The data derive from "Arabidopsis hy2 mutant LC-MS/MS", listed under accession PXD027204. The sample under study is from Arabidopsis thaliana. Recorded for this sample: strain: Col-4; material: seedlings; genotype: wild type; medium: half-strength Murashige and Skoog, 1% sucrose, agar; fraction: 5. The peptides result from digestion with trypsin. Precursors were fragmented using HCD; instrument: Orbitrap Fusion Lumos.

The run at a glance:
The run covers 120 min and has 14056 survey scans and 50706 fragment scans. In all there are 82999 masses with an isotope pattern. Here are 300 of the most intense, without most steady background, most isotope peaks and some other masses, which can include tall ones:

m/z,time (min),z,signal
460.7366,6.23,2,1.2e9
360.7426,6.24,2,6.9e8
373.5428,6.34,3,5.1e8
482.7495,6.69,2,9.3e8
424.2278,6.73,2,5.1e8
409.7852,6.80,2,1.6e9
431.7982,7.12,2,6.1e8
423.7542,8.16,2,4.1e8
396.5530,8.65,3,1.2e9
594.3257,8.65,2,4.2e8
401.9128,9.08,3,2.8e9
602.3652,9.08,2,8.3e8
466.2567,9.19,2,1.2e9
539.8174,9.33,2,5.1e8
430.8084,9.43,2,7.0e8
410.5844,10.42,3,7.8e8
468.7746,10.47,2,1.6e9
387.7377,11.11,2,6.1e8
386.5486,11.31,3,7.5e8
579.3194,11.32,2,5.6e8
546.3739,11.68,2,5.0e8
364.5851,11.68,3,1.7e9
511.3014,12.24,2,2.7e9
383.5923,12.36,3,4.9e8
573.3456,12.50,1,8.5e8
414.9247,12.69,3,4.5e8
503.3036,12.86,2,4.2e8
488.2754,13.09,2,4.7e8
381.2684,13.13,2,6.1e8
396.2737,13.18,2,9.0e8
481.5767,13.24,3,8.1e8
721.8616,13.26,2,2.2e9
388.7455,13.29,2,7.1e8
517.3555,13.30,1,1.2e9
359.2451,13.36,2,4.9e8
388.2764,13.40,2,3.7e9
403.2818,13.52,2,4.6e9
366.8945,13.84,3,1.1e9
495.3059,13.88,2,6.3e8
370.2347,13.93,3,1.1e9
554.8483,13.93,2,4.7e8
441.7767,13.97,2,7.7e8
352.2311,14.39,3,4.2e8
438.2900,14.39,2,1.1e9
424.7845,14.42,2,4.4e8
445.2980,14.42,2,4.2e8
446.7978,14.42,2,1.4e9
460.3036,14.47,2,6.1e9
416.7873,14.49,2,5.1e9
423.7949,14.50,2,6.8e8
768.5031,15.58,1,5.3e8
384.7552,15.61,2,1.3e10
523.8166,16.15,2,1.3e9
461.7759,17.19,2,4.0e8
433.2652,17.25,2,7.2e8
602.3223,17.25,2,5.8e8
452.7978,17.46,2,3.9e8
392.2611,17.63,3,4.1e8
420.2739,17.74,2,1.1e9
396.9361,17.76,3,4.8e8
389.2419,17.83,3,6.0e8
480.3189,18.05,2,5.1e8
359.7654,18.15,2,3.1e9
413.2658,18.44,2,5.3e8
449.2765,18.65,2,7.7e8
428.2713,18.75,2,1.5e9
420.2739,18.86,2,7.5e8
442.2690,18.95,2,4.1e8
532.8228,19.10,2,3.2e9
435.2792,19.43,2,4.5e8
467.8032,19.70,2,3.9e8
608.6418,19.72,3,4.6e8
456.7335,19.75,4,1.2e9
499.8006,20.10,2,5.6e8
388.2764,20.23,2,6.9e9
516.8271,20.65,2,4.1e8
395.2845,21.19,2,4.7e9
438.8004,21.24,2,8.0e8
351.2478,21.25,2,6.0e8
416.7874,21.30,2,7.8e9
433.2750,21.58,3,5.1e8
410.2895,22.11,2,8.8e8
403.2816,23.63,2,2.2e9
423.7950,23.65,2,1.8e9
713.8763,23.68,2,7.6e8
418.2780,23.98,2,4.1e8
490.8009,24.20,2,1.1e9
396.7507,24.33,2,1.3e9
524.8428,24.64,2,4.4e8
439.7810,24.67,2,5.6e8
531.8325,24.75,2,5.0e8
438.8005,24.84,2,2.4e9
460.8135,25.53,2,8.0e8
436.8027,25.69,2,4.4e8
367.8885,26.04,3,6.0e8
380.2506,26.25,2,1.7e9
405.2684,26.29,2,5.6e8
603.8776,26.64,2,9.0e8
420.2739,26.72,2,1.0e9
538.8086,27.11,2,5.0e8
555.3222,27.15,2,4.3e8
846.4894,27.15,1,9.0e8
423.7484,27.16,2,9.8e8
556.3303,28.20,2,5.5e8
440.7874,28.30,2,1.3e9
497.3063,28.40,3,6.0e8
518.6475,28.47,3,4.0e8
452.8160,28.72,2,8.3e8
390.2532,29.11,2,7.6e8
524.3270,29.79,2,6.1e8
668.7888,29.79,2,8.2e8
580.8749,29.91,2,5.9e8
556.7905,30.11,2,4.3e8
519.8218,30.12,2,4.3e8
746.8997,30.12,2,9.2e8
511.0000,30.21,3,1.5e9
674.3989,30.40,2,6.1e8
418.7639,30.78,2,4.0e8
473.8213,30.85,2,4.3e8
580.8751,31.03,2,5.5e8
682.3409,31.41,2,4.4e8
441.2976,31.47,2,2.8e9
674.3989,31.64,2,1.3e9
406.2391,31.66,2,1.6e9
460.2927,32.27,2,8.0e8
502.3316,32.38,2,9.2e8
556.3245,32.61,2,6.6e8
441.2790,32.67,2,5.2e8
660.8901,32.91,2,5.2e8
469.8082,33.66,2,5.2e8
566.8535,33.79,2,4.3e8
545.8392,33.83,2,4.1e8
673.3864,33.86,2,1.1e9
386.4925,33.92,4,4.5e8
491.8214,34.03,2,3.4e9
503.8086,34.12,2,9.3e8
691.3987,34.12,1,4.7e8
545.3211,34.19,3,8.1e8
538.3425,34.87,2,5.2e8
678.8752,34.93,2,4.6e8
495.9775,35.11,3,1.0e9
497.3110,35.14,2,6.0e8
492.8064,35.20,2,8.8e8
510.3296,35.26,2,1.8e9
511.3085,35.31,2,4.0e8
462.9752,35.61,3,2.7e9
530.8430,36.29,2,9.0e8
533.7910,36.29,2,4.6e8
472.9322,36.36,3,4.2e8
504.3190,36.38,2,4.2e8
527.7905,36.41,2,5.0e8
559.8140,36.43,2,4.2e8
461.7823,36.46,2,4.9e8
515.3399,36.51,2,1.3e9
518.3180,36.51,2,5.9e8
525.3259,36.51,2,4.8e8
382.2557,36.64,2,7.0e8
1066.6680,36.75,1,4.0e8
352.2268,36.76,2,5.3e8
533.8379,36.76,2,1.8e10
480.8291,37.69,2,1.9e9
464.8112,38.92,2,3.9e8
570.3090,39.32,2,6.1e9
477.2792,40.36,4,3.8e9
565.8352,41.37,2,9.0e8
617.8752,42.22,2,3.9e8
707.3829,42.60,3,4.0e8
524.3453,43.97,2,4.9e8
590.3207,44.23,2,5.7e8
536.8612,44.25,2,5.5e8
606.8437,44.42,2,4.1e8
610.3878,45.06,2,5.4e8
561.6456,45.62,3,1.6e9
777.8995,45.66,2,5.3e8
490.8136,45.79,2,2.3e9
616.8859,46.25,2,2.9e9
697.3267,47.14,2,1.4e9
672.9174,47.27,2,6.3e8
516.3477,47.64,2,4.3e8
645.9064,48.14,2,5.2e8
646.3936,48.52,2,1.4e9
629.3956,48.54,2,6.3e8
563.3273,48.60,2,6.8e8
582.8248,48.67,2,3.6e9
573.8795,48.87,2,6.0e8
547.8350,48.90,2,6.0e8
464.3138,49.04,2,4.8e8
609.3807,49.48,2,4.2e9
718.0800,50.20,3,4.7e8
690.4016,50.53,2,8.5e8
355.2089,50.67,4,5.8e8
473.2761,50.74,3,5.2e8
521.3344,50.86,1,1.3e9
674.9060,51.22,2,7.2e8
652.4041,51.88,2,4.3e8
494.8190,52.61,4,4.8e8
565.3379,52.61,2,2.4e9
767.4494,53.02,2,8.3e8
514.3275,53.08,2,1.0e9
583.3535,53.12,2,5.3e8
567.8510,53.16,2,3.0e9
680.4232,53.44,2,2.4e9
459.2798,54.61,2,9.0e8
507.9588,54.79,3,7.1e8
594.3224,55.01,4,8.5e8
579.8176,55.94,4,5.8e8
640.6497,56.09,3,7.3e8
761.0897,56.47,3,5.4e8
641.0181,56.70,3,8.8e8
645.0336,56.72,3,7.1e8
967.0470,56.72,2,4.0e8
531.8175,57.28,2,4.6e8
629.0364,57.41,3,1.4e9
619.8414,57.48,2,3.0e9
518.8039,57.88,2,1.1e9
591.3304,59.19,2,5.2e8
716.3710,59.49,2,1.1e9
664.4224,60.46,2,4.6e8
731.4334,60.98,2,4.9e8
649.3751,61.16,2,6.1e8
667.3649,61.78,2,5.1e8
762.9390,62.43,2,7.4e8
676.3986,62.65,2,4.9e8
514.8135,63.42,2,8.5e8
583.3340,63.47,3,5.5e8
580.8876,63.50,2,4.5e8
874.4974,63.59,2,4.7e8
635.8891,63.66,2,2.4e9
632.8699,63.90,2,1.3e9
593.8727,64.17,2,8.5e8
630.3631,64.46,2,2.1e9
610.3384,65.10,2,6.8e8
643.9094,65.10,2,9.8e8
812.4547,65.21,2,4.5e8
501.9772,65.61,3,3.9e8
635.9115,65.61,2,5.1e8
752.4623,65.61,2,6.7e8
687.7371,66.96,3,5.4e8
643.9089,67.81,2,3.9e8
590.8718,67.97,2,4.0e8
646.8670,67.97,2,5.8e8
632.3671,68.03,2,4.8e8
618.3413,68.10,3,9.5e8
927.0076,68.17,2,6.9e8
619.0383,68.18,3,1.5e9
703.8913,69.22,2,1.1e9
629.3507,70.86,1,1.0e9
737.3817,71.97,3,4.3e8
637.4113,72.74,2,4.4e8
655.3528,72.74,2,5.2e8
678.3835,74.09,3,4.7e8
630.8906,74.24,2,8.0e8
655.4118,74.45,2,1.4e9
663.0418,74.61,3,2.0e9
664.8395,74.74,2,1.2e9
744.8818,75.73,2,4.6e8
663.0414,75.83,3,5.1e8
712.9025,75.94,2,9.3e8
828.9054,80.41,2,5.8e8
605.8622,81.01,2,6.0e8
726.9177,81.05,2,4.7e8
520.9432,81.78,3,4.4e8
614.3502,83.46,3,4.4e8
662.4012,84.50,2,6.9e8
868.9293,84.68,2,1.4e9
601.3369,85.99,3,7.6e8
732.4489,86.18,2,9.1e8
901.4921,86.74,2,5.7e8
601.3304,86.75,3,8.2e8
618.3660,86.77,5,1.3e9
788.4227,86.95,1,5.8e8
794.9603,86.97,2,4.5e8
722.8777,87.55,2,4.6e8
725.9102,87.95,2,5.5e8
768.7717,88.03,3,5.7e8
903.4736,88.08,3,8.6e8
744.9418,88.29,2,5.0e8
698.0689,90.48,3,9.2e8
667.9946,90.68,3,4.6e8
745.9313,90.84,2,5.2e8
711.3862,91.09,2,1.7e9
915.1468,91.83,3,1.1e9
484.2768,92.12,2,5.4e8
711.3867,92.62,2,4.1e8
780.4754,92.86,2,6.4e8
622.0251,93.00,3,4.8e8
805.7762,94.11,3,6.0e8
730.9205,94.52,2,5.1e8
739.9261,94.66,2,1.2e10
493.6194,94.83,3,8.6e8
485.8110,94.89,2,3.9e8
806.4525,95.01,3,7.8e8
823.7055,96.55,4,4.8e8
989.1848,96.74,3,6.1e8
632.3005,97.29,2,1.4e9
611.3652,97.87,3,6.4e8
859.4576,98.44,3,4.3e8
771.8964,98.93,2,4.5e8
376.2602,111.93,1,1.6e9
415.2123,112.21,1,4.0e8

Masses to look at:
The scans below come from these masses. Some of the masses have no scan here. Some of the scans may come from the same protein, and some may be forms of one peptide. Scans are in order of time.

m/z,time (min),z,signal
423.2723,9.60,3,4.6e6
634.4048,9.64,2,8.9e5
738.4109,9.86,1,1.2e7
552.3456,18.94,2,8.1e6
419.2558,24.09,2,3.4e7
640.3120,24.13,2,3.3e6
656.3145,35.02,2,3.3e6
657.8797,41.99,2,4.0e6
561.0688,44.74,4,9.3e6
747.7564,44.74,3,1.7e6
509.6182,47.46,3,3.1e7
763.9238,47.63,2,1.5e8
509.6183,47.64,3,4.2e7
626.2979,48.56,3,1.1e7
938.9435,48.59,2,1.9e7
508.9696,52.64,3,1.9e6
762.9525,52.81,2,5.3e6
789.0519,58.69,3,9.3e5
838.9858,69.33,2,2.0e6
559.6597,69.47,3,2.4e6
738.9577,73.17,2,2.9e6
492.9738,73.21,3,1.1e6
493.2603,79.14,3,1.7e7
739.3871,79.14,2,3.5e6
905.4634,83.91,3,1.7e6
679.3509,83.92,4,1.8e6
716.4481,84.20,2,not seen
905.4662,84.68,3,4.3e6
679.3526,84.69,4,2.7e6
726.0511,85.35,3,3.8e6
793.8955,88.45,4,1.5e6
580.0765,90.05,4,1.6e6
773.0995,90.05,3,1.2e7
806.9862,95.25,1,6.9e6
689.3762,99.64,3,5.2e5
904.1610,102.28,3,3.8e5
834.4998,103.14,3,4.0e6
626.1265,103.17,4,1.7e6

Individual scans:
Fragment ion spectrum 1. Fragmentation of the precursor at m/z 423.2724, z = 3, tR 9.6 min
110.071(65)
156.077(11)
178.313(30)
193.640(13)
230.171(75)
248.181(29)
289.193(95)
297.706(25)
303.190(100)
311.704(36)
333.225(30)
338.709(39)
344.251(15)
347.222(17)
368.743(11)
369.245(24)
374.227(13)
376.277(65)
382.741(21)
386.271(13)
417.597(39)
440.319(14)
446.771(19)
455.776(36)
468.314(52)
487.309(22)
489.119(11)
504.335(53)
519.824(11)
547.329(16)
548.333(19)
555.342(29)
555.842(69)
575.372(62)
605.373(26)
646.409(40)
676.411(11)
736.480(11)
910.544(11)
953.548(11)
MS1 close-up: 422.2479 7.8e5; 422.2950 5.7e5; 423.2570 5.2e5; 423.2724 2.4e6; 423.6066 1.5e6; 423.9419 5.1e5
Possible identities:
  (+229.16)-RVHAAQK(+229.16) (near certain)
Peak assignments: 376.277: y1+, 504.335: y2+, 575.372: y3+, 646.409: y4+, 386.271: b1+, 193.640: b1++, 311.704: b3++, 347.222: b4++, 382.741: b5++, 446.771: b6++, 487.309: y2-NH3+, 468.314: b2-NH3+, 605.373: b3-NH3+, 303.190: b3-NH3++, 676.411: b4-NH3+, 338.709: b4-NH3++, 374.227: b5-NH3++, 417.597: parent-NH3+++, 110.071: H immonium, 230.171: whole tag

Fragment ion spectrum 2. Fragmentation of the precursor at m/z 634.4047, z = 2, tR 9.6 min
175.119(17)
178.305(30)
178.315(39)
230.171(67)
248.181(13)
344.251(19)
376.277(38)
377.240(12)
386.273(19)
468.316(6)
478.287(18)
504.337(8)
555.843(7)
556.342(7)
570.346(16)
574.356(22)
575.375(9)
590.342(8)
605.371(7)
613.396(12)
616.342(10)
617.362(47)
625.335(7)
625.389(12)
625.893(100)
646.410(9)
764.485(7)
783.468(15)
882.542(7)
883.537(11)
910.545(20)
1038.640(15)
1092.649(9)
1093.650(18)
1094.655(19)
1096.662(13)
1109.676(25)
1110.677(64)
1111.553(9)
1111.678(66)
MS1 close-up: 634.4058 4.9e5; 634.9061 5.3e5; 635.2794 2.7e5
Same neutral mass as scan 1, in a different charge state and at about the same time. Recurring here: that scan's b1+, y1+, y2+, y3+ and y4+.
Possible identities:
  (+229.16)-RVHAAQK(+229.16) (near certain)
Peak assignments: 376.277: y1+, 504.337: y2+, 575.375: y3+, 646.410: y4+, 783.468: y5+, 882.542: y6+, 386.273: b1+, 764.485: b5+, 468.316: b2-NH3+, 605.371: b3-NH3+, 625.893: parent-NH3++, 230.171: whole tag

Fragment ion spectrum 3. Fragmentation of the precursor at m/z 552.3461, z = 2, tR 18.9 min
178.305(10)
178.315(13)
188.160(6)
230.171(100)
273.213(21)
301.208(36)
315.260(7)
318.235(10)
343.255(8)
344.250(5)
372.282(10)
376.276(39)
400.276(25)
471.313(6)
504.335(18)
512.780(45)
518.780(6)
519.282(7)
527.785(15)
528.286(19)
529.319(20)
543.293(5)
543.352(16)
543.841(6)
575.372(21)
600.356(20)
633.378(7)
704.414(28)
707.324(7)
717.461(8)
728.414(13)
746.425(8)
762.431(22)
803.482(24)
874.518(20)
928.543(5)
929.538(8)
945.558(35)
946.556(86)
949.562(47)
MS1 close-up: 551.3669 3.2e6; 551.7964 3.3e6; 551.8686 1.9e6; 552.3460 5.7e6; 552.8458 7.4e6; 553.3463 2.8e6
Possible identities:
  (+229.16)-AVAEGAK(+229.16) (near certain)
Peak assignments: 376.276: y1+, 504.335: y3+, 633.378: y4+, 704.414: y5+, 803.482: y6+, 301.208: b1+, 400.276: b2+, 471.313: b3+, 600.356: b4+, 728.414: b6+, 273.213: a1+, 372.282: a2+, 230.171: whole tag

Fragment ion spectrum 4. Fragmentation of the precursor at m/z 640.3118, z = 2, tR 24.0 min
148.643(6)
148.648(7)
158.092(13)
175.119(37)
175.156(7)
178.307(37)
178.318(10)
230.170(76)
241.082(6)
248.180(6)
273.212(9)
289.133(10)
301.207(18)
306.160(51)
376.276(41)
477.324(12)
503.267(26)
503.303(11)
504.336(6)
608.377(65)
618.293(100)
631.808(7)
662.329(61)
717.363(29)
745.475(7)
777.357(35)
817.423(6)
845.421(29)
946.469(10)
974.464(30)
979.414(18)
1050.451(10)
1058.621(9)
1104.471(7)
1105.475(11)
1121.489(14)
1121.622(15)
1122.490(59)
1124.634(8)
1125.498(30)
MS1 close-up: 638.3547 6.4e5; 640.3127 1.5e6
Possible identities:
  (+229.16)-ASDDVQEMR (near certain)
Peak assignments: 175.119: y1+, 306.160: y2+, 662.329: y5+, 777.357: y6+, 979.414: y8+, 301.207: b1+, 503.267: b3+, 618.293: b4+, 717.363: b5+, 845.421: b6+, 974.464: b7+, 158.092: y1-NH3+, 289.133: y2-NH3+, 273.212: a1+, 817.423: a6+, 946.469: a7+, 230.170: whole tag

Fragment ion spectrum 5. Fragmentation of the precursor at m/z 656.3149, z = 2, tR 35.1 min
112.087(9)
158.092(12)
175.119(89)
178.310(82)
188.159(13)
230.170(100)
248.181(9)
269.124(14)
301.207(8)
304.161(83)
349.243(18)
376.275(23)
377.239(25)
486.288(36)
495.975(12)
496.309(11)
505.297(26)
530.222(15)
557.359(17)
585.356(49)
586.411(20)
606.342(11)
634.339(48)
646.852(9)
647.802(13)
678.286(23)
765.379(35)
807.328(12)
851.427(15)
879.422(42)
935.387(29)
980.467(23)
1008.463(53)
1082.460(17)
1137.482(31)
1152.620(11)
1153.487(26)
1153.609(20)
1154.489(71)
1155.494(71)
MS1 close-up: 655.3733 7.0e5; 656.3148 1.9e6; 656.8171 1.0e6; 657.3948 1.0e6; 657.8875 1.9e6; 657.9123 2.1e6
Possible identities:
  (+229.16)-FQEMNEER (near certain)
Peak assignments: 175.119: y1+, 304.161: y2+, 678.286: y5+, 807.328: y6+, 935.387: y7+, 377.239: b1+, 505.297: b2+, 634.339: b3+, 765.379: b4+, 879.422: b5+, 1008.463: b6+, 158.092: y1-NH3+, 530.222: y4-NH3+, 349.243: a1+, 606.342: a3+, 851.427: a5+, 980.467: a6+, 647.802: parent-NH3++, 112.087: R-NH3 immonium, 230.170: whole tag

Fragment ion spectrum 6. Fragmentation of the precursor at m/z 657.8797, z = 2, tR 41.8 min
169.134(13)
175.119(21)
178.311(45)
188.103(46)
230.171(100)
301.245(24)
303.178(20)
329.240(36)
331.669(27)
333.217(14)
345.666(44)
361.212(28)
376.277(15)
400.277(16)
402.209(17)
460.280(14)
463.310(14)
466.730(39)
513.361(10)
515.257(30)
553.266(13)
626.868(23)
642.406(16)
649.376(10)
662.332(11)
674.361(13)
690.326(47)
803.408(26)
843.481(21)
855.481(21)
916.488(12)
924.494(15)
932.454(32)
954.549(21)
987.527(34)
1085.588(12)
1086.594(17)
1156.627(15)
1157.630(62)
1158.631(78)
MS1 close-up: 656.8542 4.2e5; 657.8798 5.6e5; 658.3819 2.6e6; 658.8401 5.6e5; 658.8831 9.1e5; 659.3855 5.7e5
Possible identities:
  (+229.16)-MVGTYASK(+229.16) (toss-up)
Peak assignments: 376.277: y1+, 463.310: y2+, 855.481: y6+, 954.549: y7+, 361.212: b1+, 460.280: b2+, 333.217: a1+, 230.171: whole tag

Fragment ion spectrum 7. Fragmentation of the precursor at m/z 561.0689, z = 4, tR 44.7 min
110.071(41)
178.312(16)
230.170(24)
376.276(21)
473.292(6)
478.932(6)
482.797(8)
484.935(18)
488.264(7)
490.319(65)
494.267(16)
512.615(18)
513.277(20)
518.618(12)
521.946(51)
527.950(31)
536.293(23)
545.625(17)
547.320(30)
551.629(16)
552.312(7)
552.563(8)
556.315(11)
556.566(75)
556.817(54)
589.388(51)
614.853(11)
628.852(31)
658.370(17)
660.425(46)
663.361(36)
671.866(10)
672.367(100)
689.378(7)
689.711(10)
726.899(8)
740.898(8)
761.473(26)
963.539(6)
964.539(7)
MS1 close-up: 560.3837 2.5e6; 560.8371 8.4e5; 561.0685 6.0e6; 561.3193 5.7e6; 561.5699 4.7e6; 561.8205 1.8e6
Possible identities:
  (+229.16)-FK(+229.16)TEEYSHTAVNK(+229.16) (near certain)
Peak assignments: 376.276: y1+, 490.319: y2+, 589.388: y3+, 660.425: y4+, 761.473: y5+, 482.797: b4++, 547.320: b5++, 628.852: b6++, 672.367: b7++, 740.898: b8++, 494.267: b8+++, 527.950: b9+++, 551.629: b10+++, 473.292: y2-NH3+, 663.361: b7-H2O++, 556.566: parent-H2O++++, 556.817: parent-NH3++++, 110.071: H immonium, 230.170: whole tag

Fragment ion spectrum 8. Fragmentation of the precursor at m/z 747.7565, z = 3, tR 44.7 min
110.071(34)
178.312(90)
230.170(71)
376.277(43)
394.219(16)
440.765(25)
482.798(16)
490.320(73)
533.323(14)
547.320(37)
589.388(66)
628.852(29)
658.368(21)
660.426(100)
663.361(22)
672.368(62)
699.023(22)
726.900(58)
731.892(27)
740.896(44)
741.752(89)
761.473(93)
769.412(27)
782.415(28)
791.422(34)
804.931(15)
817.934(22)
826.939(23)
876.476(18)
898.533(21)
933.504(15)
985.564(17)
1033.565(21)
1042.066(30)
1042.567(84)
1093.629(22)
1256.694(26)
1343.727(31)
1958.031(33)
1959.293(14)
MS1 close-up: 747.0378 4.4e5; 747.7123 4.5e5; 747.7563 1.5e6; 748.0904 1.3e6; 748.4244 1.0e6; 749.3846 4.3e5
The same neutral mass as scan 7, in a different charge state and at about the same time. The peaks in common include scan 7's b6++, b7++, b8++, y1+, y2+, y3+, y4+ and y5+.
Possible identities:
  (+229.16)-FK(+229.16)TEEYSHTAVNK(+229.16) (near certain)
Peak assignments: 376.277: y1+, 490.320: y2+, 589.388: y3+, 660.426: y4+, 761.473: y5+, 898.533: y6+, 985.564: y7+, 482.798: b4++, 1093.629: b5+, 547.320: b5++, 1256.694: b6+, 628.852: b6++, 1343.727: b7+, 672.368: b7++, 740.896: b8++, 791.422: b9++, 826.939: b10++, 876.476: b11++, 933.504: b12++, 440.765: y6-H2O++, 663.361: b7-H2O++, 731.892: b8-H2O++, 782.415: b9-H2O++, 817.934: b10-H2O++, 741.752: parent-H2O+++, 110.071: H immonium, 230.170: whole tag

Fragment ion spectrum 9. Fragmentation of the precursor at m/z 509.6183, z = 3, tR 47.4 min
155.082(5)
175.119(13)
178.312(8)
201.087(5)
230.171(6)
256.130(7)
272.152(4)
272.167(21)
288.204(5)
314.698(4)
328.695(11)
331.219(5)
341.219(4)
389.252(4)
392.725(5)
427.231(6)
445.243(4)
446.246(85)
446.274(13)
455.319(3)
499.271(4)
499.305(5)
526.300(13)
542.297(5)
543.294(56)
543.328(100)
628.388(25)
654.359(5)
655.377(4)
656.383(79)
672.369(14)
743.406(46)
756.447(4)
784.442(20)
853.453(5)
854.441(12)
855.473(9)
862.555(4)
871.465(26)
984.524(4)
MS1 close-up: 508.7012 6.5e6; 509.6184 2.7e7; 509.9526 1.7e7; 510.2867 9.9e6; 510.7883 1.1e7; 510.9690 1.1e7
Possible identities:
  (+229.16)-TDPLQAEPGTIR (near certain)
Peak assignments: 175.119: y1+, 288.204: y2+, 389.252: y3+, 446.274: y4+, 543.328: y5+, 272.167: y5++, 672.369: y6+, 743.406: y7+, 871.465: y8+, 331.219: b1+, 446.246: b2+, 543.294: b3+, 656.383: b4+, 784.442: b5+, 855.473: b6+, 984.524: b7+, 526.300: y5-NH3+, 654.359: y6-H2O+, 853.453: y8-H2O+, 854.441: y8-NH3+, 427.231: y8-H2O++, 628.388: a4+, 756.447: a5+, 155.082: int. PG, 201.087: int. AE, 256.130: int. PGT, 230.171: whole tag

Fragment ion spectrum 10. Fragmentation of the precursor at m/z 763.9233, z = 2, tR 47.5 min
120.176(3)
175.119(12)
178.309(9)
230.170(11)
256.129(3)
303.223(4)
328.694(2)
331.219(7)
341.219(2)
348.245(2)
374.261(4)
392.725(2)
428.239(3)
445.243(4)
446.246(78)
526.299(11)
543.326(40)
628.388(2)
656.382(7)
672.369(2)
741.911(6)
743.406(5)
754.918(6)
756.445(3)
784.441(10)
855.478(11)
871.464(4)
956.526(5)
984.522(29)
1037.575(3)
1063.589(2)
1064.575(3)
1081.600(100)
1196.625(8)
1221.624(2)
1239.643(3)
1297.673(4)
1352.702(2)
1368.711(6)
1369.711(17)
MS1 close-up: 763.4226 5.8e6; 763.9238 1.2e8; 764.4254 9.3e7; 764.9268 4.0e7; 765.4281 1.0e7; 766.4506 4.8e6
The same neutral mass as scan 9, at another charge and at about the same time. Recurring here: scan 9's b5+, b6+, b7+, y1+, y5+, y6+, y7+ and y8+.
Possible identities:
  (+229.16)-TDPLQAEPGTIR (near certain)
Peak assignments: 175.119: y1+, 543.326: y5+, 672.369: y6+, 743.406: y7+, 871.464: y8+, 1081.600: y10+, 1196.625: y11+, 331.219: b1+, 446.246: b2+, 656.382: b4+, 784.441: b5+, 855.478: b6+, 984.522: b7+, 1239.643: b10+, 526.299: y5-NH3+, 1063.589: y10-H2O+, 1064.575: y10-NH3+, 428.239: b2-H2O+, 1221.624: b10-H2O+, 303.223: a1+, 628.388: a4+, 756.445: a5+, 956.526: a7+, 754.918: parent-H2O++, 256.129: int. PGT, 230.170: whole tag

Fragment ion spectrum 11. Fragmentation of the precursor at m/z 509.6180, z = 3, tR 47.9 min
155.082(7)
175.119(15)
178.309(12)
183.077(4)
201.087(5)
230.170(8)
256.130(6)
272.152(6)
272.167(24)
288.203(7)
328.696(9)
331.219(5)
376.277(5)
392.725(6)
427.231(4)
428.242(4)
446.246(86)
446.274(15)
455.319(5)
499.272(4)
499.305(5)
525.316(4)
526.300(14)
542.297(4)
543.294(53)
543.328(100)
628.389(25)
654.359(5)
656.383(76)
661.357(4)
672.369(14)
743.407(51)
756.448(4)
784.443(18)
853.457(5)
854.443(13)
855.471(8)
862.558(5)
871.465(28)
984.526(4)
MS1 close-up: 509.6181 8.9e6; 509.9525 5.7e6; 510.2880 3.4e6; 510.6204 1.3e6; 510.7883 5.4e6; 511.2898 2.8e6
Same neutral mass as scan 10, at another charge and at about the same time. Recurring here: scan 10's b5+, b6+, b7+, y1+, y5+, y6+, y7+ and y8+.
Possible identities:
  (+229.16)-TDPLQAEPGTIR (near certain)
Peak assignments: 175.119: y1+, 288.203: y2+, 446.274: y4+, 543.328: y5+, 272.167: y5++, 672.369: y6+, 743.407: y7+, 871.465: y8+, 331.219: b1+, 446.246: b2+, 543.294: b3+, 656.383: b4+, 784.443: b5+, 855.471: b6+, 984.526: b7+, 525.316: y5-H2O+, 526.300: y5-NH3+, 654.359: y6-H2O+, 853.457: y8-H2O+, 854.443: y8-NH3+, 427.231: y8-H2O++, 628.389: a4+, 756.448: a5+, 155.082: int. PG, 183.077: int. AE-H2O, 201.087: int. AE, 256.130: int. PGT, 230.170: whole tag

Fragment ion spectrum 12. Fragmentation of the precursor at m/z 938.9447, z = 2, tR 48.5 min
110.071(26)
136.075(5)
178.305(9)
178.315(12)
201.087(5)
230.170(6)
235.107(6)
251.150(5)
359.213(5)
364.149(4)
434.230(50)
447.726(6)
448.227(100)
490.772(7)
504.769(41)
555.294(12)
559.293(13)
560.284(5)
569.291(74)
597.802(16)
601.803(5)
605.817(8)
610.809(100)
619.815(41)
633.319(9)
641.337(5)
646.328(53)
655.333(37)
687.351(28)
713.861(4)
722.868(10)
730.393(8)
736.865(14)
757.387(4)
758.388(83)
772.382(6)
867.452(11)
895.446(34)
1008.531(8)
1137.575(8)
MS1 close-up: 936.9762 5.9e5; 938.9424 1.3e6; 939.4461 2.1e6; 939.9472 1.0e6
Possible identities:
  (+229.16)-EAEQAHLETAYAEAD (near certain)
Peak assignments: 359.213: b1+, 559.293: b3+, 687.351: b4+, 758.388: b5+, 895.446: b6+, 1008.531: b7+, 504.769: b7++, 1137.575: b8+, 569.291: b8++, 619.815: b9++, 655.333: b10++, 736.865: b11++, 772.382: b12++, 560.284: b8-H2O++, 610.809: b9-H2O++, 646.328: b10-H2O++, 730.393: a5+, 867.452: a6+, 201.087: int. AE, 235.107: int. AY, 251.150: int. HL, 364.149: int. YAE, 110.071: H immonium, 136.075: Y immonium, 230.170: whole tag

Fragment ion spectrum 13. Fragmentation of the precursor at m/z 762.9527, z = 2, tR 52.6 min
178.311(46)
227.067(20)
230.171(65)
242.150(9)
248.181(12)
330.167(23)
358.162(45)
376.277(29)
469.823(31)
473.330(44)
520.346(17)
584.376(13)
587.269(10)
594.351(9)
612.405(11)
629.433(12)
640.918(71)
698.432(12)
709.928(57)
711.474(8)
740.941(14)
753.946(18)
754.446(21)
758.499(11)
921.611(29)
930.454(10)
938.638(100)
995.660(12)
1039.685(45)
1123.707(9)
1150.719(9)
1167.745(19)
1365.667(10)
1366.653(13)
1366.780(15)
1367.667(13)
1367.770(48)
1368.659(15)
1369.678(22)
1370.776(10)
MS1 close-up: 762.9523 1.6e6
Possible identities:
  (+42.01)-SDLQTPLVRPK(+229.16) (near certain)
Peak assignments: 376.277: y1+, 473.330: y2+, 629.433: y3+, 938.638: y6+, 469.823: y6++, 1039.685: y7+, 520.346: y7++, 1167.745: y8+, 584.376: y8++, 640.918: y9++, 698.432: y10++, 358.162: b3+, 587.269: b5+, 612.405: y3-NH3+, 711.474: y4-NH3+, 921.611: y6-NH3+, 1150.719: y8-NH3+, 227.067: b2-H2O+, 330.167: a3+, 753.946: parent-H2O++, 754.446: parent-NH3++, 242.150: int. LQ, 230.171: whole tag

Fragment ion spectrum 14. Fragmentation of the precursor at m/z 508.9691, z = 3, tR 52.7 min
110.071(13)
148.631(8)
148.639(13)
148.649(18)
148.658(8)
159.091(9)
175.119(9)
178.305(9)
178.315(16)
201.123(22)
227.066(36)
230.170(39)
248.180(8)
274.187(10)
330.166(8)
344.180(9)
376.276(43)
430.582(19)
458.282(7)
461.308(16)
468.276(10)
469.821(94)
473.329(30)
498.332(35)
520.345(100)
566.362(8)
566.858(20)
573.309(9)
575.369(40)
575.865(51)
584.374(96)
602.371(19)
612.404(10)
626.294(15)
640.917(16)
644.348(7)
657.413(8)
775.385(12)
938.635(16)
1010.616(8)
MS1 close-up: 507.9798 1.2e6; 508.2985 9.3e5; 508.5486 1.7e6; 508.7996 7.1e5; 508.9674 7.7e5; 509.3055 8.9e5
The same neutral mass as scan 13, at another charge and at about the same time. Recurring here: scan 13's y1+, y2+, y6+, y6++, y7++, y8++ and y9++.
Possible identities:
  (+42.01)-SDLQTPLVRPK(+229.16) (near certain)
Peak assignments: 376.276: y1+, 473.329: y2+, 938.635: y6+, 469.821: y6++, 520.345: y7++, 584.374: y8++, 640.917: y9++, 612.404: y3-NH3+, 461.308: y6-NH3++, 575.369: y8-H2O++, 575.865: y8-NH3++, 227.066: b2-H2O+, 330.166: a3+, 230.170: whole tag

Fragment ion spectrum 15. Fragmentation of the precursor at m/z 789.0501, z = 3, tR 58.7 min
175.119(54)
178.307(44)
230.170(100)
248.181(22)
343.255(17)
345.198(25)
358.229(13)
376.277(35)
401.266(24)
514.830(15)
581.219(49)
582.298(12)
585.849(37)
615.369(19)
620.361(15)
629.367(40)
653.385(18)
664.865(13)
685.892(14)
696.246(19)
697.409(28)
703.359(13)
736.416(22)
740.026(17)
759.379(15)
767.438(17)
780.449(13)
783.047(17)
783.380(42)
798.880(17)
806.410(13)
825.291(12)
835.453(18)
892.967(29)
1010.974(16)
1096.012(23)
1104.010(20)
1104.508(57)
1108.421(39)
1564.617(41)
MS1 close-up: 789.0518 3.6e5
Possible identities:
  (+229.16)-DVK(+229.16)PSANSPWEDC(+57.02)MDR (near certain)
Peak assignments: 175.119: y1+, 581.219: y4+, 696.246: y5+, 825.291: y6+, 1108.421: y8+, 1564.617: y13+, 1010.974: y15++, 345.198: b1+, 401.266: b3++, 585.849: b7++, 629.367: b8++, 835.453: b11++, 892.967: b12++, 1096.012: b15++, 620.361: b8-H2O++, 783.047: parent-H2O+++, 783.380: parent-NH3+++, 230.170: whole tag

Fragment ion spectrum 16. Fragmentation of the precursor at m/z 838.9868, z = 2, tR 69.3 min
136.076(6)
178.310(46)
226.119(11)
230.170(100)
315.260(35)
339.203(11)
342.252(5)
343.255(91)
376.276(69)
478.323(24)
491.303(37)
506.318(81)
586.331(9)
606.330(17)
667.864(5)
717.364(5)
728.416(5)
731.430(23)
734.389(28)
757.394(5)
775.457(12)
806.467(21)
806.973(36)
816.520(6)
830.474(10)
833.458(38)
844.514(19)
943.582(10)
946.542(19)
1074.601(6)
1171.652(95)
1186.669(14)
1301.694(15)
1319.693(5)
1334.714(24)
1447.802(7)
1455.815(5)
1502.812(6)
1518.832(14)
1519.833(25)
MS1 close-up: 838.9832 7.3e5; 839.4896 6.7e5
Possible identities:
  (+229.16)-LYPQIVQDDK(+229.16) (near certain)
Peak assignments: 376.276: y1+, 491.303: y2+, 606.330: y3+, 734.389: y4+, 833.458: y5+, 946.542: y6+, 1074.601: y7+, 1171.652: y8+, 586.331: y8++, 1334.714: y9+, 667.864: y9++, 343.255: b1+, 506.318: b2+, 731.430: b4+, 844.514: b5+, 943.582: b6+, 1186.669: b8+, 1301.694: b9+, 717.364: y4-NH3+, 315.260: a1+, 478.323: a2+, 816.520: a5+, 830.474: parent-NH3++, 226.119: int. PQ, 339.203: int. PQI, 136.076: Y immonium, 230.170: whole tag

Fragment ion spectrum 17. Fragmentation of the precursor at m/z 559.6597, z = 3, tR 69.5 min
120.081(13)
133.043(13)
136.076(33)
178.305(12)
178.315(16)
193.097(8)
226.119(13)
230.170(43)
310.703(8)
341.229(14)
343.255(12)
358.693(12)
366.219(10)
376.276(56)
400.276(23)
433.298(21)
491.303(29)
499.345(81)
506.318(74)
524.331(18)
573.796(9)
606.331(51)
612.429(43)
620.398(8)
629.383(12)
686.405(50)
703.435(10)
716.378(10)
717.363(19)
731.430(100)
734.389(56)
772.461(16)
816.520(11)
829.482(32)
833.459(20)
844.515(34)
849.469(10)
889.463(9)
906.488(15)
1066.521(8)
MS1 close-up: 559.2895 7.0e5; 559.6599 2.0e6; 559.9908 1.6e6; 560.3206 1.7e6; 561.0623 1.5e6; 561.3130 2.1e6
Same neutral mass as scan 16, in a different charge state and at about the same time. The peaks in common include that scan's b2+, b4+, b5+, y1+, y2+, y3+, y4+ and y5+.
Possible identities:
  (+229.16)-LYPQIVQDDK(+229.16) (near certain)
Peak assignments: 376.276: y1+, 491.303: y2+, 606.331: y3+, 734.389: y4+, 833.459: y5+, 343.255: b1+, 506.318: b2+, 731.430: b4+, 844.515: b5+, 716.378: y4-H2O+, 717.363: y4-NH3+, 358.693: y4-H2O++, 703.435: a4+, 816.520: a5+, 226.119: int. PQ, 136.076: Y immonium, 230.170: whole tag

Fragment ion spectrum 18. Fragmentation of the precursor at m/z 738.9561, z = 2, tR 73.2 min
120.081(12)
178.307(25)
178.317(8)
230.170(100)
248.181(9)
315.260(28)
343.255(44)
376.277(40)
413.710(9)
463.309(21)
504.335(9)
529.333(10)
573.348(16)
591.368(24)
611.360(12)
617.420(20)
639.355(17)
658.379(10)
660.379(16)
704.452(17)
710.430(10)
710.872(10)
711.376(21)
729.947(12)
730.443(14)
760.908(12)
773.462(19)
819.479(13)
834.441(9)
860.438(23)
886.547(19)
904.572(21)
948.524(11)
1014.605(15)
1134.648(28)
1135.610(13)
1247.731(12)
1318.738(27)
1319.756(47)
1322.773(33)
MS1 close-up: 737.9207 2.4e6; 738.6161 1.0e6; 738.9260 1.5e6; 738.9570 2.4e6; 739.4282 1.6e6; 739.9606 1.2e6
Possible identities:
  (+229.16)-LTESLLQSK(+229.16) (near certain)
Peak assignments: 376.277: y1+, 463.309: y2+, 591.368: y3+, 704.452: y4+, 904.572: y6+, 343.255: b1+, 573.348: b3+, 660.379: b4+, 773.462: b5+, 886.547: b6+, 1014.605: b7+, 315.260: a1+, 729.947: parent-H2O++, 730.443: parent-NH3++, 230.170: whole tag
Likely also present: (+229.16)-IWESDLQK(+229.16) [z=2] - 504.335: y2+, 529.333: b2+, 617.420: y3+, 658.379: b3+, 819.479: y5+, 860.438: b5+, 948.524: y6+

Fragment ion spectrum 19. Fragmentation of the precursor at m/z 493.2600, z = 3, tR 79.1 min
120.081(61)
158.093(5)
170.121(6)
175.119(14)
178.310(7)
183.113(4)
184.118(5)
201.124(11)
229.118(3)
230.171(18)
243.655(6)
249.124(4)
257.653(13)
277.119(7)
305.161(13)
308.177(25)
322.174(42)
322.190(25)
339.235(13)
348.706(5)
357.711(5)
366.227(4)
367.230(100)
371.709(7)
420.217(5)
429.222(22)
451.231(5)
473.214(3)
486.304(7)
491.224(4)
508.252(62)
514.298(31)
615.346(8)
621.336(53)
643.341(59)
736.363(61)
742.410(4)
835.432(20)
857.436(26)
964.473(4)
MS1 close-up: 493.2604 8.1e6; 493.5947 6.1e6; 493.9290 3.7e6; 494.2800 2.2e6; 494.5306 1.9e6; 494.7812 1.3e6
Possible identities:
  (+229.16)-HFEVDLGEFR (near certain)
Peak assignments: 175.119: y1+, 322.190: y2+, 451.231: y3+, 508.252: y4+, 621.336: y5+, 736.363: y6+, 835.432: y7+, 964.473: y8+, 367.230: b1+, 184.118: b1++, 514.298: b2+, 257.653: b2++, 643.341: b3+, 322.174: b3++, 742.410: b4+, 371.709: b4++, 857.436: b5+, 429.222: b5++, 158.093: y1-NH3+, 305.161: y2-NH3+, 491.224: y4-NH3+, 420.217: b5-H2O++, 339.235: a1+, 486.304: a2+, 615.346: a3+, 201.124: int. EV-CO, 229.118: int. EV, 249.124: int. FE-CO, 277.119: int. FE, 120.081: F immonium, 230.171: whole tag

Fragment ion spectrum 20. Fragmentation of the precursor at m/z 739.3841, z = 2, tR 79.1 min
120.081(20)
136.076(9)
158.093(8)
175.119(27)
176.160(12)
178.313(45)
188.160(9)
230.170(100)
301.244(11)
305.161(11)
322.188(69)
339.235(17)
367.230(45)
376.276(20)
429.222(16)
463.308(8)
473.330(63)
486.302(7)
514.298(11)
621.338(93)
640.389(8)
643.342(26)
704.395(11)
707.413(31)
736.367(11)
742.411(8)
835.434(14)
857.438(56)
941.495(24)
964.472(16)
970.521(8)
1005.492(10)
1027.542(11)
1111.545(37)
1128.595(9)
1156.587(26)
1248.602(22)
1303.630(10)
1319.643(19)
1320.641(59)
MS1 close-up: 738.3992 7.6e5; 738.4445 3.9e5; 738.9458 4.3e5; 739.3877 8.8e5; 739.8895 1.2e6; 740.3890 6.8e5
Same neutral mass as scan 19, at another charge and at about the same time. Shared peaks include that scan's b5+, b5++, y1+, y2+, y5+, y6+, y7+ and y8+.
Possible identities:
  (+229.16)-HFEVDLGEFR (near certain)
Peak assignments: 175.119: y1+, 322.188: y2+, 621.338: y5+, 736.367: y6+, 835.434: y7+, 964.472: y8+, 1111.545: y9+, 367.230: b1+, 514.298: b2+, 643.342: b3+, 742.411: b4+, 857.438: b5+, 429.222: b5++, 970.521: b6+, 1027.542: b7+, 1156.587: b8+, 158.093: y1-NH3+, 305.161: y2-NH3+, 339.235: a1+, 486.302: a2+, 1128.595: a8+, 120.081: F immonium, 230.170: whole tag

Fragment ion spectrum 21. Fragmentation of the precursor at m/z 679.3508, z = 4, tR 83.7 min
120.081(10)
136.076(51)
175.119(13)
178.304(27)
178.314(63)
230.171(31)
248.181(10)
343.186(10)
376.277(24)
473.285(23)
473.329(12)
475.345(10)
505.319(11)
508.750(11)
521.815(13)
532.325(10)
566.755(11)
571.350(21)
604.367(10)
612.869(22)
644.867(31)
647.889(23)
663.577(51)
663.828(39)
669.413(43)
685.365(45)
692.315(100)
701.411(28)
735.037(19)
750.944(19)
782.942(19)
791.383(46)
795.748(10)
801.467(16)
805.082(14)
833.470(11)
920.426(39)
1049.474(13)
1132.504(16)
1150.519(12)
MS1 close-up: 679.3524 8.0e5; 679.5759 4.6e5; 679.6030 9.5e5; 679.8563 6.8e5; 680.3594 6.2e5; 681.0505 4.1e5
Possible identities:
  (+229.16)-SMEDVEETYIM(+15.99)VK(+229.16)PDGIQR (near certain)
Peak assignments: 175.119: y1+, 473.285: y4+, 685.365: y6+, 343.186: y6++, 521.815: y7++, 571.350: y8++, 644.867: y9++, 701.411: y10++, 782.942: y11++, 833.470: y12++, 692.315: b4+, 791.383: b5+, 920.426: b6+, 1049.474: b7+, 1150.519: b8+, 612.869: y9-CH4SO++, 669.413: y10-CH4SO++, 750.944: y11-CH4SO++, 801.467: y12-CH4SO++, 1132.504: b8-H2O+, 604.367: int. M(+15.99)VK(+229.16), 136.076: Y immonium, 230.171: whole tag

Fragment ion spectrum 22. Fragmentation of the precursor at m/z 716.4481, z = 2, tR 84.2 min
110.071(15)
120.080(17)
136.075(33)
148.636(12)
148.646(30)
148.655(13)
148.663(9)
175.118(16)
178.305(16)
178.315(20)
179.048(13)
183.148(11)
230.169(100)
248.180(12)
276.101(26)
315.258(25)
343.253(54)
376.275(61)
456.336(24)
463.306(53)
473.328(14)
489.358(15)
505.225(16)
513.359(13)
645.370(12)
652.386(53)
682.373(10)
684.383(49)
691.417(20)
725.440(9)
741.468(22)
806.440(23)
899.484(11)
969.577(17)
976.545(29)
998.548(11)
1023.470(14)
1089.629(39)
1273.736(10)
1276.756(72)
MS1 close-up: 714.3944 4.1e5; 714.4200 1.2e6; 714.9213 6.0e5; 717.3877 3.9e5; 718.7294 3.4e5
Possible identities:
  (+229.16)-IIGIDIDSK(+229.16) (near certain)
Peak assignments: 376.275: y1+, 463.306: y2+, 691.417: y4+, 806.440: y5+, 976.545: y7+, 1089.629: y8+, 343.253: b1+, 456.336: b2+, 513.359: b3+, 741.468: b5+, 969.577: b7+, 315.258: a1+, 230.169: whole tag

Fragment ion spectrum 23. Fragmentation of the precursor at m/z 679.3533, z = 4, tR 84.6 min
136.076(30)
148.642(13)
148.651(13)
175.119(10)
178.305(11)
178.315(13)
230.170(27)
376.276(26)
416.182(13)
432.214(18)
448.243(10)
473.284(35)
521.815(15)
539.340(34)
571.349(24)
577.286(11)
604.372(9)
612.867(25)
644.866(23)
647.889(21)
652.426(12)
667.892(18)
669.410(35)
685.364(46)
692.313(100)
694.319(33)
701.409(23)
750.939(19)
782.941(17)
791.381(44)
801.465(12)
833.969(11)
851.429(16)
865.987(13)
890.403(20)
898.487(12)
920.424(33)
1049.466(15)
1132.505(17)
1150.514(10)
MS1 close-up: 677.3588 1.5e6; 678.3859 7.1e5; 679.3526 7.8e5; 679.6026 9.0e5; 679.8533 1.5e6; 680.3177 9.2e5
The same precursor as scan 21. The peaks in common include scan 21's y1+, y4+, y6+, y7++, y8++, y9++, y10++ and y11++.
Possible identities:
  (+229.16)-SMEDVEETYIM(+15.99)VK(+229.16)PDGIQR (near certain)
Peak assignments: 175.119: y1+, 473.284: y4+, 685.364: y6+, 521.815: y7++, 571.349: y8++, 644.866: y9++, 701.409: y10++, 782.941: y11++, 448.243: b2+, 577.286: b3+, 692.313: b4+, 791.381: b5+, 920.424: b6+, 1049.466: b7+, 1150.514: b8+, 612.867: y9-CH4SO++, 669.410: y10-CH4SO++, 750.939: y11-CH4SO++, 1132.505: b8-H2O+, 604.372: int. M(+15.99)VK(+229.16), 136.076: Y immonium, 230.170: whole tag

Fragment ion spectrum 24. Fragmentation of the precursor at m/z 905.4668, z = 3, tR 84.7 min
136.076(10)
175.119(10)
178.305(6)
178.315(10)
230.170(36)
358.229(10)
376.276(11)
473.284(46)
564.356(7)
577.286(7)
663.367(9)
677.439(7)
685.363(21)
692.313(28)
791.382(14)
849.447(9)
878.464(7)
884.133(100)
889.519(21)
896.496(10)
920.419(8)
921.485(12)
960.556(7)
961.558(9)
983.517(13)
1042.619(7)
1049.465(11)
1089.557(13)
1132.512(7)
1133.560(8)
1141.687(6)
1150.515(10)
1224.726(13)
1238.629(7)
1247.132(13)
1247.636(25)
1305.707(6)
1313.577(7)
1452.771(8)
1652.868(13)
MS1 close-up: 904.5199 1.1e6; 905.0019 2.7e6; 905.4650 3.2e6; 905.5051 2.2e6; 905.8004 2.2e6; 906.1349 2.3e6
Same neutral mass as scan 21, in a different charge state. Shared peaks include that scan's b4+, b5+, b6+, b7+, b8+, y1+, y4+ and y6+.
Possible identities:
  (+229.16)-SMEDVEETYIM(+15.99)VK(+229.16)PDGIQR (near certain)
Peak assignments: 175.119: y1+, 473.284: y4+, 685.363: y6+, 1042.619: y7+, 1141.687: y8+, 577.286: b3+, 692.313: b4+, 791.382: b5+, 920.419: b6+, 1049.465: b7+, 1150.515: b8+, 1313.577: b9+, 1224.726: y9-CH4SO+, 1132.512: b8-H2O+, 884.133: parent-CH4SO+++, 136.076: Y immonium, 230.170: whole tag

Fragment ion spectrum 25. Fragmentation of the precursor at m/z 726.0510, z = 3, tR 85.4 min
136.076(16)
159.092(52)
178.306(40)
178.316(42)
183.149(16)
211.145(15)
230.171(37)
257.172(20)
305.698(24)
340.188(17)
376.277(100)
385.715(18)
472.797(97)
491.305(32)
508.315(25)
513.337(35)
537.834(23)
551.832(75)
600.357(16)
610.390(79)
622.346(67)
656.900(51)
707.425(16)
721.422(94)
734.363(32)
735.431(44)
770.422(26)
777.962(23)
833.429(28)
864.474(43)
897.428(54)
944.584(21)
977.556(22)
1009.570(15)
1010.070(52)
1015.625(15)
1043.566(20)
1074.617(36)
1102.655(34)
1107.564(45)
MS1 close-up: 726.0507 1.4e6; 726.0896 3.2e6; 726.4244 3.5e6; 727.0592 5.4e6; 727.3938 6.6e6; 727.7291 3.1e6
Possible identities:
  (+229.16)-EM(+15.99)EVYPIWLC(+57.02)PHK(+229.16) (near certain)
Peak assignments: 376.277: y1+, 513.337: y2+, 257.172: y2++, 610.390: y3+, 305.698: y3++, 770.422: y4+, 385.715: y4++, 734.363: b4+, 897.428: b5+, 1107.564: b7+, 833.429: b5-CH4SO+, 1043.566: b7-CH4SO+, 136.076: Y immonium, 159.092: W immonium, 230.171: whole tag

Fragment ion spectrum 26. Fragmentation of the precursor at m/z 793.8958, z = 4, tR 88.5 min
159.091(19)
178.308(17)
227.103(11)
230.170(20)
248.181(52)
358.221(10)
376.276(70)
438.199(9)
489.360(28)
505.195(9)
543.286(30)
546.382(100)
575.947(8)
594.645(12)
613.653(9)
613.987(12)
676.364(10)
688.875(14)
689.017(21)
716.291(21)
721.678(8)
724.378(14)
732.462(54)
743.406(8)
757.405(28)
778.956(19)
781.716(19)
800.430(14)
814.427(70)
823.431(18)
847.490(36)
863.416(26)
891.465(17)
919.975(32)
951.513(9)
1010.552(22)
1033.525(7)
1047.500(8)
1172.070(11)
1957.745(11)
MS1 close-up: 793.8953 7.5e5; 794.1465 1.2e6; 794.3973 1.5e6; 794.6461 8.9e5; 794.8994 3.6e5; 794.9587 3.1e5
Possible identities: unassigned

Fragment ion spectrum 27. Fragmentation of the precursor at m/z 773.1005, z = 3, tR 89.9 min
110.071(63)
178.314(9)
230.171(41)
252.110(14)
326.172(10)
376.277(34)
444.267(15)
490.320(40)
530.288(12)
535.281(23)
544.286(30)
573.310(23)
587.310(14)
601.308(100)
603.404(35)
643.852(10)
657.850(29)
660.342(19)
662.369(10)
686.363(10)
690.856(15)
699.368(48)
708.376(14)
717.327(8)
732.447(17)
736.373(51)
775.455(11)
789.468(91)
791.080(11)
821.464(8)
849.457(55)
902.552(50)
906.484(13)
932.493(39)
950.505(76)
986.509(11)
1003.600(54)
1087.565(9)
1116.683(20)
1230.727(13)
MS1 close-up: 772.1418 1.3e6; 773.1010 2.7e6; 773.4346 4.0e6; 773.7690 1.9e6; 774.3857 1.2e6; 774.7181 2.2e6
Possible identities:
  (+229.16)-VDEYITHNLTLGEINK(+229.16) (near certain)
Peak assignments: 376.277: y1+, 490.320: y2+, 603.404: y3+, 732.447: y4+, 789.468: y5+, 902.552: y6+, 1003.600: y7+, 1116.683: y8+, 1230.727: y9+, 444.267: b2+, 573.310: b3+, 736.373: b4+, 849.457: b5+, 950.505: b6+, 1087.565: b7+, 544.286: b7++, 601.308: b8++, 657.850: b9++, 708.376: b10++, 986.509: y15-NH3++, 932.493: b6-H2O+, 535.281: b7-H2O++, 699.368: b10-H2O++, 821.464: a5+, 252.110: int. HN, 110.071: H immonium, 230.171: whole tag

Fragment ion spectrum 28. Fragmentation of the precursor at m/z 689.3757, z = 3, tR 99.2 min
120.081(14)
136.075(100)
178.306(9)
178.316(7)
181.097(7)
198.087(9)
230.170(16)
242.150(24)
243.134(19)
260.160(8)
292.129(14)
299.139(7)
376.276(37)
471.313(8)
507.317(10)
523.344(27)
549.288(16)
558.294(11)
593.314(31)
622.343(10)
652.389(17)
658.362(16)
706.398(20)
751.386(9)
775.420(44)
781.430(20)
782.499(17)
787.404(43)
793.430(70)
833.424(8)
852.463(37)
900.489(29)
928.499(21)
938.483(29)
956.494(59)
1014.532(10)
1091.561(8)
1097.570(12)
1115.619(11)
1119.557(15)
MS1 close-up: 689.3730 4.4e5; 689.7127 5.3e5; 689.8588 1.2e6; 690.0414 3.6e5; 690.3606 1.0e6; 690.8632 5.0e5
Possible identities:
  (+229.16)-VDVDELNTVAEEFK(+229.16) (near certain)
Peak assignments: 376.276: y1+, 523.344: y2+, 652.389: y3+, 781.430: y4+, 852.463: y5+, 658.362: b4+, 787.404: b5+, 900.489: b6+, 1014.532: b7+, 1097.570: b8-H2O+, 120.081: F immonium, 230.170: whole tag

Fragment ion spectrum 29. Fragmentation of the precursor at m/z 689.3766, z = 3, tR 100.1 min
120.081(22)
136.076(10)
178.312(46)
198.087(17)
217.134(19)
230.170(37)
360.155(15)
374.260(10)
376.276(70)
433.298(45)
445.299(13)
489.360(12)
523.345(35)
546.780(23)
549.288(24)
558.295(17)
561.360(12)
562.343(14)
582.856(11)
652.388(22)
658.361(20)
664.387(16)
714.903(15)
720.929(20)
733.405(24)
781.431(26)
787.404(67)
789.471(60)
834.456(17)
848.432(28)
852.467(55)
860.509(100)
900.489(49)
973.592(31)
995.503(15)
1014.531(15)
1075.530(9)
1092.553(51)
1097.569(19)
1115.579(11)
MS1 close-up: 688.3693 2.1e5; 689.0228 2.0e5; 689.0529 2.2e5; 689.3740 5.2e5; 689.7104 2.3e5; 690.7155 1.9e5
Same precursor as scan 28. Recurring here: scan 28's b5+, b6+, b7+, y1+, y2+, y3+, y4+ and y5+.
Possible identities:
  (+229.16)-VDVDELNTVAEEFK(+229.16) (near certain)
Peak assignments: 376.276: y1+, 523.345: y2+, 652.388: y3+, 781.431: y4+, 852.467: y5+, 658.361: b4+, 787.404: b5+, 900.489: b6+, 1014.531: b7+, 1115.579: b8+, 834.456: y5-H2O+, 1097.569: b8-H2O+, 120.081: F immonium, 230.170: whole tag
Likely also present: (+229.16)-AFLEVALPFDGNEGK(+229.16) [z=3] - 433.298: y2+, 561.360: b3+, 562.343: y3+, 733.405: y5+, 789.471: b5+, 848.432: y6+, 860.509: b6+, 973.592: b7+, 995.503: y7+, 1092.553: y8+

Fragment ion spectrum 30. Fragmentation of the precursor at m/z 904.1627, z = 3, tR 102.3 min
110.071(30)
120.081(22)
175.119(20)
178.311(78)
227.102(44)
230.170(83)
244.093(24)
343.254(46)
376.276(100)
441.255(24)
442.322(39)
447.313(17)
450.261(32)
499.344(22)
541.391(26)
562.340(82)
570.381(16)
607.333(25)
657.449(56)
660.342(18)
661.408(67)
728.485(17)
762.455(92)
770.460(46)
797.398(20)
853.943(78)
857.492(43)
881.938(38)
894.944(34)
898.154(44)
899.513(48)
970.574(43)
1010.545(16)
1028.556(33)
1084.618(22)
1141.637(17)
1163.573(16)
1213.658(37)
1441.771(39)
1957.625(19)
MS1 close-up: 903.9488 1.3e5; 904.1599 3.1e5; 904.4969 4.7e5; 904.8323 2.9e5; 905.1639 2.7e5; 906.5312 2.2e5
Possible identities:
  (+229.16)-IVVNDSLNELDQLEHTVGEK(+229.16) (near certain)
Peak assignments: 376.276: y1+, 562.340: y3+, 661.408: y4+, 762.455: y5+, 899.513: y6+, 450.261: y6++, 1028.556: y7+, 1141.637: y8+, 343.254: b1+, 442.322: b2+, 541.391: b3+, 770.460: b5+, 857.492: b6+, 970.574: b7+, 1084.618: b8+, 1213.658: b9+, 1441.771: b11+, 441.255: y6-H2O++, 1010.545: y7-H2O+, 898.154: parent-H2O+++, 244.093: int. NE, 110.071: H immonium, 230.170: whole tag

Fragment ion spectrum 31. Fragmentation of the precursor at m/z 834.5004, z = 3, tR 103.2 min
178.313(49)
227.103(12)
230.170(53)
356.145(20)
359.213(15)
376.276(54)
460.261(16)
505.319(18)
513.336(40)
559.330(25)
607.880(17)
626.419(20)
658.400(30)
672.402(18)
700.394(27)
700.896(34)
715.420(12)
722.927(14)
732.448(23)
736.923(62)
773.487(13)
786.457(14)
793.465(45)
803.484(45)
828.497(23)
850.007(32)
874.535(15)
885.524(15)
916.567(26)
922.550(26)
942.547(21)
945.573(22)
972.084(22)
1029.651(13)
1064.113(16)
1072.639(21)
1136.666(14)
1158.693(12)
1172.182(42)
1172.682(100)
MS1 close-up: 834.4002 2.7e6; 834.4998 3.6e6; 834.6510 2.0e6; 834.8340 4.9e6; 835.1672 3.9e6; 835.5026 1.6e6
Possible identities:
  (+229.16)-ETVVGAAK(+229.16)EEIIANLEK(+229.16) (near certain)
Peak assignments: 376.276: y1+, 505.319: y2+, 732.448: y4+, 803.484: y5+, 916.567: y6+, 1029.651: y7+, 1158.693: y8+, 922.550: y13++, 972.084: y14++, 359.213: b1+, 460.261: b2+, 559.330: b3+, 658.400: b4+, 715.420: b5+, 786.457: b6+, 607.880: b8++, 672.402: b9++, 736.923: b10++, 793.465: b11++, 850.007: b12++, 885.524: b13++, 942.547: b14++, 828.497: parent-H2O+++, 230.170: whole tag

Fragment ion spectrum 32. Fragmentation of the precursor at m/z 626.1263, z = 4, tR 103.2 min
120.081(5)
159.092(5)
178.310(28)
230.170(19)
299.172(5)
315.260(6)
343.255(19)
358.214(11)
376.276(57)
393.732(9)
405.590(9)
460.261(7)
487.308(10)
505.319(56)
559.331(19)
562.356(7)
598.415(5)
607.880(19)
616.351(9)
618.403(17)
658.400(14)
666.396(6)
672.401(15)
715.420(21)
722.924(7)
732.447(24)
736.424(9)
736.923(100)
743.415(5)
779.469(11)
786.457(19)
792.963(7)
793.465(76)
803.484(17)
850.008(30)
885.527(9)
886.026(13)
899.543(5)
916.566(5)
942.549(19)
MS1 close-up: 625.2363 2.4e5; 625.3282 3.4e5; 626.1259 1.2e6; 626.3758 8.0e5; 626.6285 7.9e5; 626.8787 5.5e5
Same neutral mass as scan 31, at another charge and at about the same time. The peaks in common include that scan's b12++, b13++, b14++, y1+, y2+, y4+, y5+ and y6+.
Possible identities:
  (+229.16)-ETVVGAAK(+229.16)EEIIANLEK(+229.16) (near certain)
Peak assignments: 376.276: y1+, 505.319: y2+, 618.403: y3+, 732.447: y4+, 803.484: y5+, 916.566: y6+, 460.261: b2+, 559.331: b3+, 658.400: b4+, 715.420: b5+, 786.457: b6+, 607.880: b8++, 672.401: b9++, 736.923: b10++, 793.465: b11++, 850.008: b12++, 885.527: b13++, 942.549: b14++, 487.308: y2-H2O+, 358.214: y4-NH3++, 393.732: y5-NH3++, 899.543: y6-NH3+, 299.172: int. IAN, 616.351: int. K(+229.16)EE, 230.170: whole tag, 886.026: b13++ iso1

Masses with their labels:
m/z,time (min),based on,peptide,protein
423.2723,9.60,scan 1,(+229.16)-RVHAAQK(+229.16),MAP70.1 (or a close relative)
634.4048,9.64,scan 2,(+229.16)-RVHAAQK(+229.16),MAP70.1 (or a close relative)
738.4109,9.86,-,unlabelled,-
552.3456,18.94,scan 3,(+229.16)-AVAEGAK(+229.16),ADH2
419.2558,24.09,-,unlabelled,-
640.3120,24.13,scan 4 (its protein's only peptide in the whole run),(+229.16)-ASDDVQEMR,hypothetical protein (A0A7G2F653) (rests on one peptide)
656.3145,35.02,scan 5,(+229.16)-FQEMNEER,MAP70.1 (or a close relative)
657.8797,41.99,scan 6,(+229.16)-MVGTYASK(+229.16) (only a guess),"DIM, if the peptide is right"
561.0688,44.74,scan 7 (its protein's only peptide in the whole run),(+229.16)-FK(+229.16)TEEYSHTAVNK(+229.16),CINV1 (rests on one peptide)
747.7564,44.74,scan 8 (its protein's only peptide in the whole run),(+229.16)-FK(+229.16)TEEYSHTAVNK(+229.16),CINV1 (rests on one peptide)
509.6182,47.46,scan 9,(+229.16)-TDPLQAEPGTIR,nucleoside-diphosphate kinase (A0A7G2FMH0)
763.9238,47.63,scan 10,(+229.16)-TDPLQAEPGTIR,nucleoside-diphosphate kinase (A0A7G2FMH0)
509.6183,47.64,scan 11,(+229.16)-TDPLQAEPGTIR,nucleoside-diphosphate kinase (A0A7G2FMH0)
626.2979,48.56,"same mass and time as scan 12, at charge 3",(+229.16)-EAEQAHLETAYAEAD,DIM
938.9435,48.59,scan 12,(+229.16)-EAEQAHLETAYAEAD,DIM
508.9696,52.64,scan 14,(+42.01)-SDLQTPLVRPK(+229.16),DIM
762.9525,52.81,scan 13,(+42.01)-SDLQTPLVRPK(+229.16),DIM
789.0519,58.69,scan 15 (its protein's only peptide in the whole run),(+229.16)-DVK(+229.16)PSANSPWEDC(+57.02)MDR,KCS8 (rests on one peptide)
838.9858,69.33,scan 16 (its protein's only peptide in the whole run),(+229.16)-LYPQIVQDDK(+229.16),RANBPM (rests on one peptide)
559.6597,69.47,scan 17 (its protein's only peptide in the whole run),(+229.16)-LYPQIVQDDK(+229.16),RANBPM (rests on one peptide)
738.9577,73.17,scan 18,(+229.16)-LTESLLQSK(+229.16),MAP70.1
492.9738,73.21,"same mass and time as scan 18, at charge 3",(+229.16)-LTESLLQSK(+229.16),MAP70.1
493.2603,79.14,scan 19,(+229.16)-HFEVDLGEFR,DIM
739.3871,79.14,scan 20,(+229.16)-HFEVDLGEFR,DIM
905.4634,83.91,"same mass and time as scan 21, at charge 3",(+229.16)-SMEDVEETYIM(+15.99)VK(+229.16)PDGIQR,nucleoside-diphosphate kinase (A0A7G2FMH0)
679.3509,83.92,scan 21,(+229.16)-SMEDVEETYIM(+15.99)VK(+229.16)PDGIQR,nucleoside-diphosphate kinase (A0A7G2FMH0)
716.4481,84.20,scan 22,(+229.16)-IIGIDIDSK(+229.16),ADH2
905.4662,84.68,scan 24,(+229.16)-SMEDVEETYIM(+15.99)VK(+229.16)PDGIQR,nucleoside-diphosphate kinase (A0A7G2FMH0)
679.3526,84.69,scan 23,(+229.16)-SMEDVEETYIM(+15.99)VK(+229.16)PDGIQR,nucleoside-diphosphate kinase (A0A7G2FMH0)
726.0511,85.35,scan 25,(+229.16)-EM(+15.99)EVYPIWLC(+57.02)PHK(+229.16),DIM
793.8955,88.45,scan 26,unlabelled,-
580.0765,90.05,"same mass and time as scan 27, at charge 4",(+229.16)-VDEYITHNLTLGEINK(+229.16),ADH2
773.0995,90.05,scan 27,(+229.16)-VDEYITHNLTLGEINK(+229.16),ADH2
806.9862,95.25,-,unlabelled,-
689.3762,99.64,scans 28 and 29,(+229.16)-VDVDELNTVAEEFK(+229.16),TRX3
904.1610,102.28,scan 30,(+229.16)-IVVNDSLNELDQLEHTVGEK(+229.16),nucleoside-diphosphate kinase (A0A7G2FMH0)
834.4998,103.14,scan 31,(+229.16)-ETVVGAAK(+229.16)EEIIANLEK(+229.16),TRX3
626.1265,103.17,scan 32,(+229.16)-ETVVGAAK(+229.16)EEIIANLEK(+229.16),TRX3

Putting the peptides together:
- Scans 1, 2, 5 and 18: 3 peptides of Microtubule-associated protein 70-1 (MAP70.1, Q9C9X0). These scans cover residues 123-131, 158-164 and 293-300 of its 622 residues. 2 of the peptides could also come from a close relative.
- Scans 3, 22 and 27: 3 peptides of Alcohol dehydrogenase class-3 (ADH2, Q96533). These scans cover residues 209-215, 222-230 and 345-360 of its 379 residues.
- Scans 9, 10, 11, 21, 23, 24 and 30: 3 peptides of nucleoside-diphosphate kinase (AT9943_LOCUS22939, A0A7G2FMH0). These scans cover residues 509-528, 1020-1038 and 1114-1125 of its 1172 residues.
- Scans 12, 13, 14, 19, 20 and 25: 4 peptides of Delta(24)-sterol reductase (DIM, Q39085). These scans cover residues 2-12, 107-116, 412-424 and 547-561 of its 561 residues. Scan 6 may belong here too.
- Scans 28, 29, 31 and 32: 2 peptides of Thioredoxin H3 (TRX3, Q42403). These scans cover residues 64-77 and 94-110 of its 118 residues.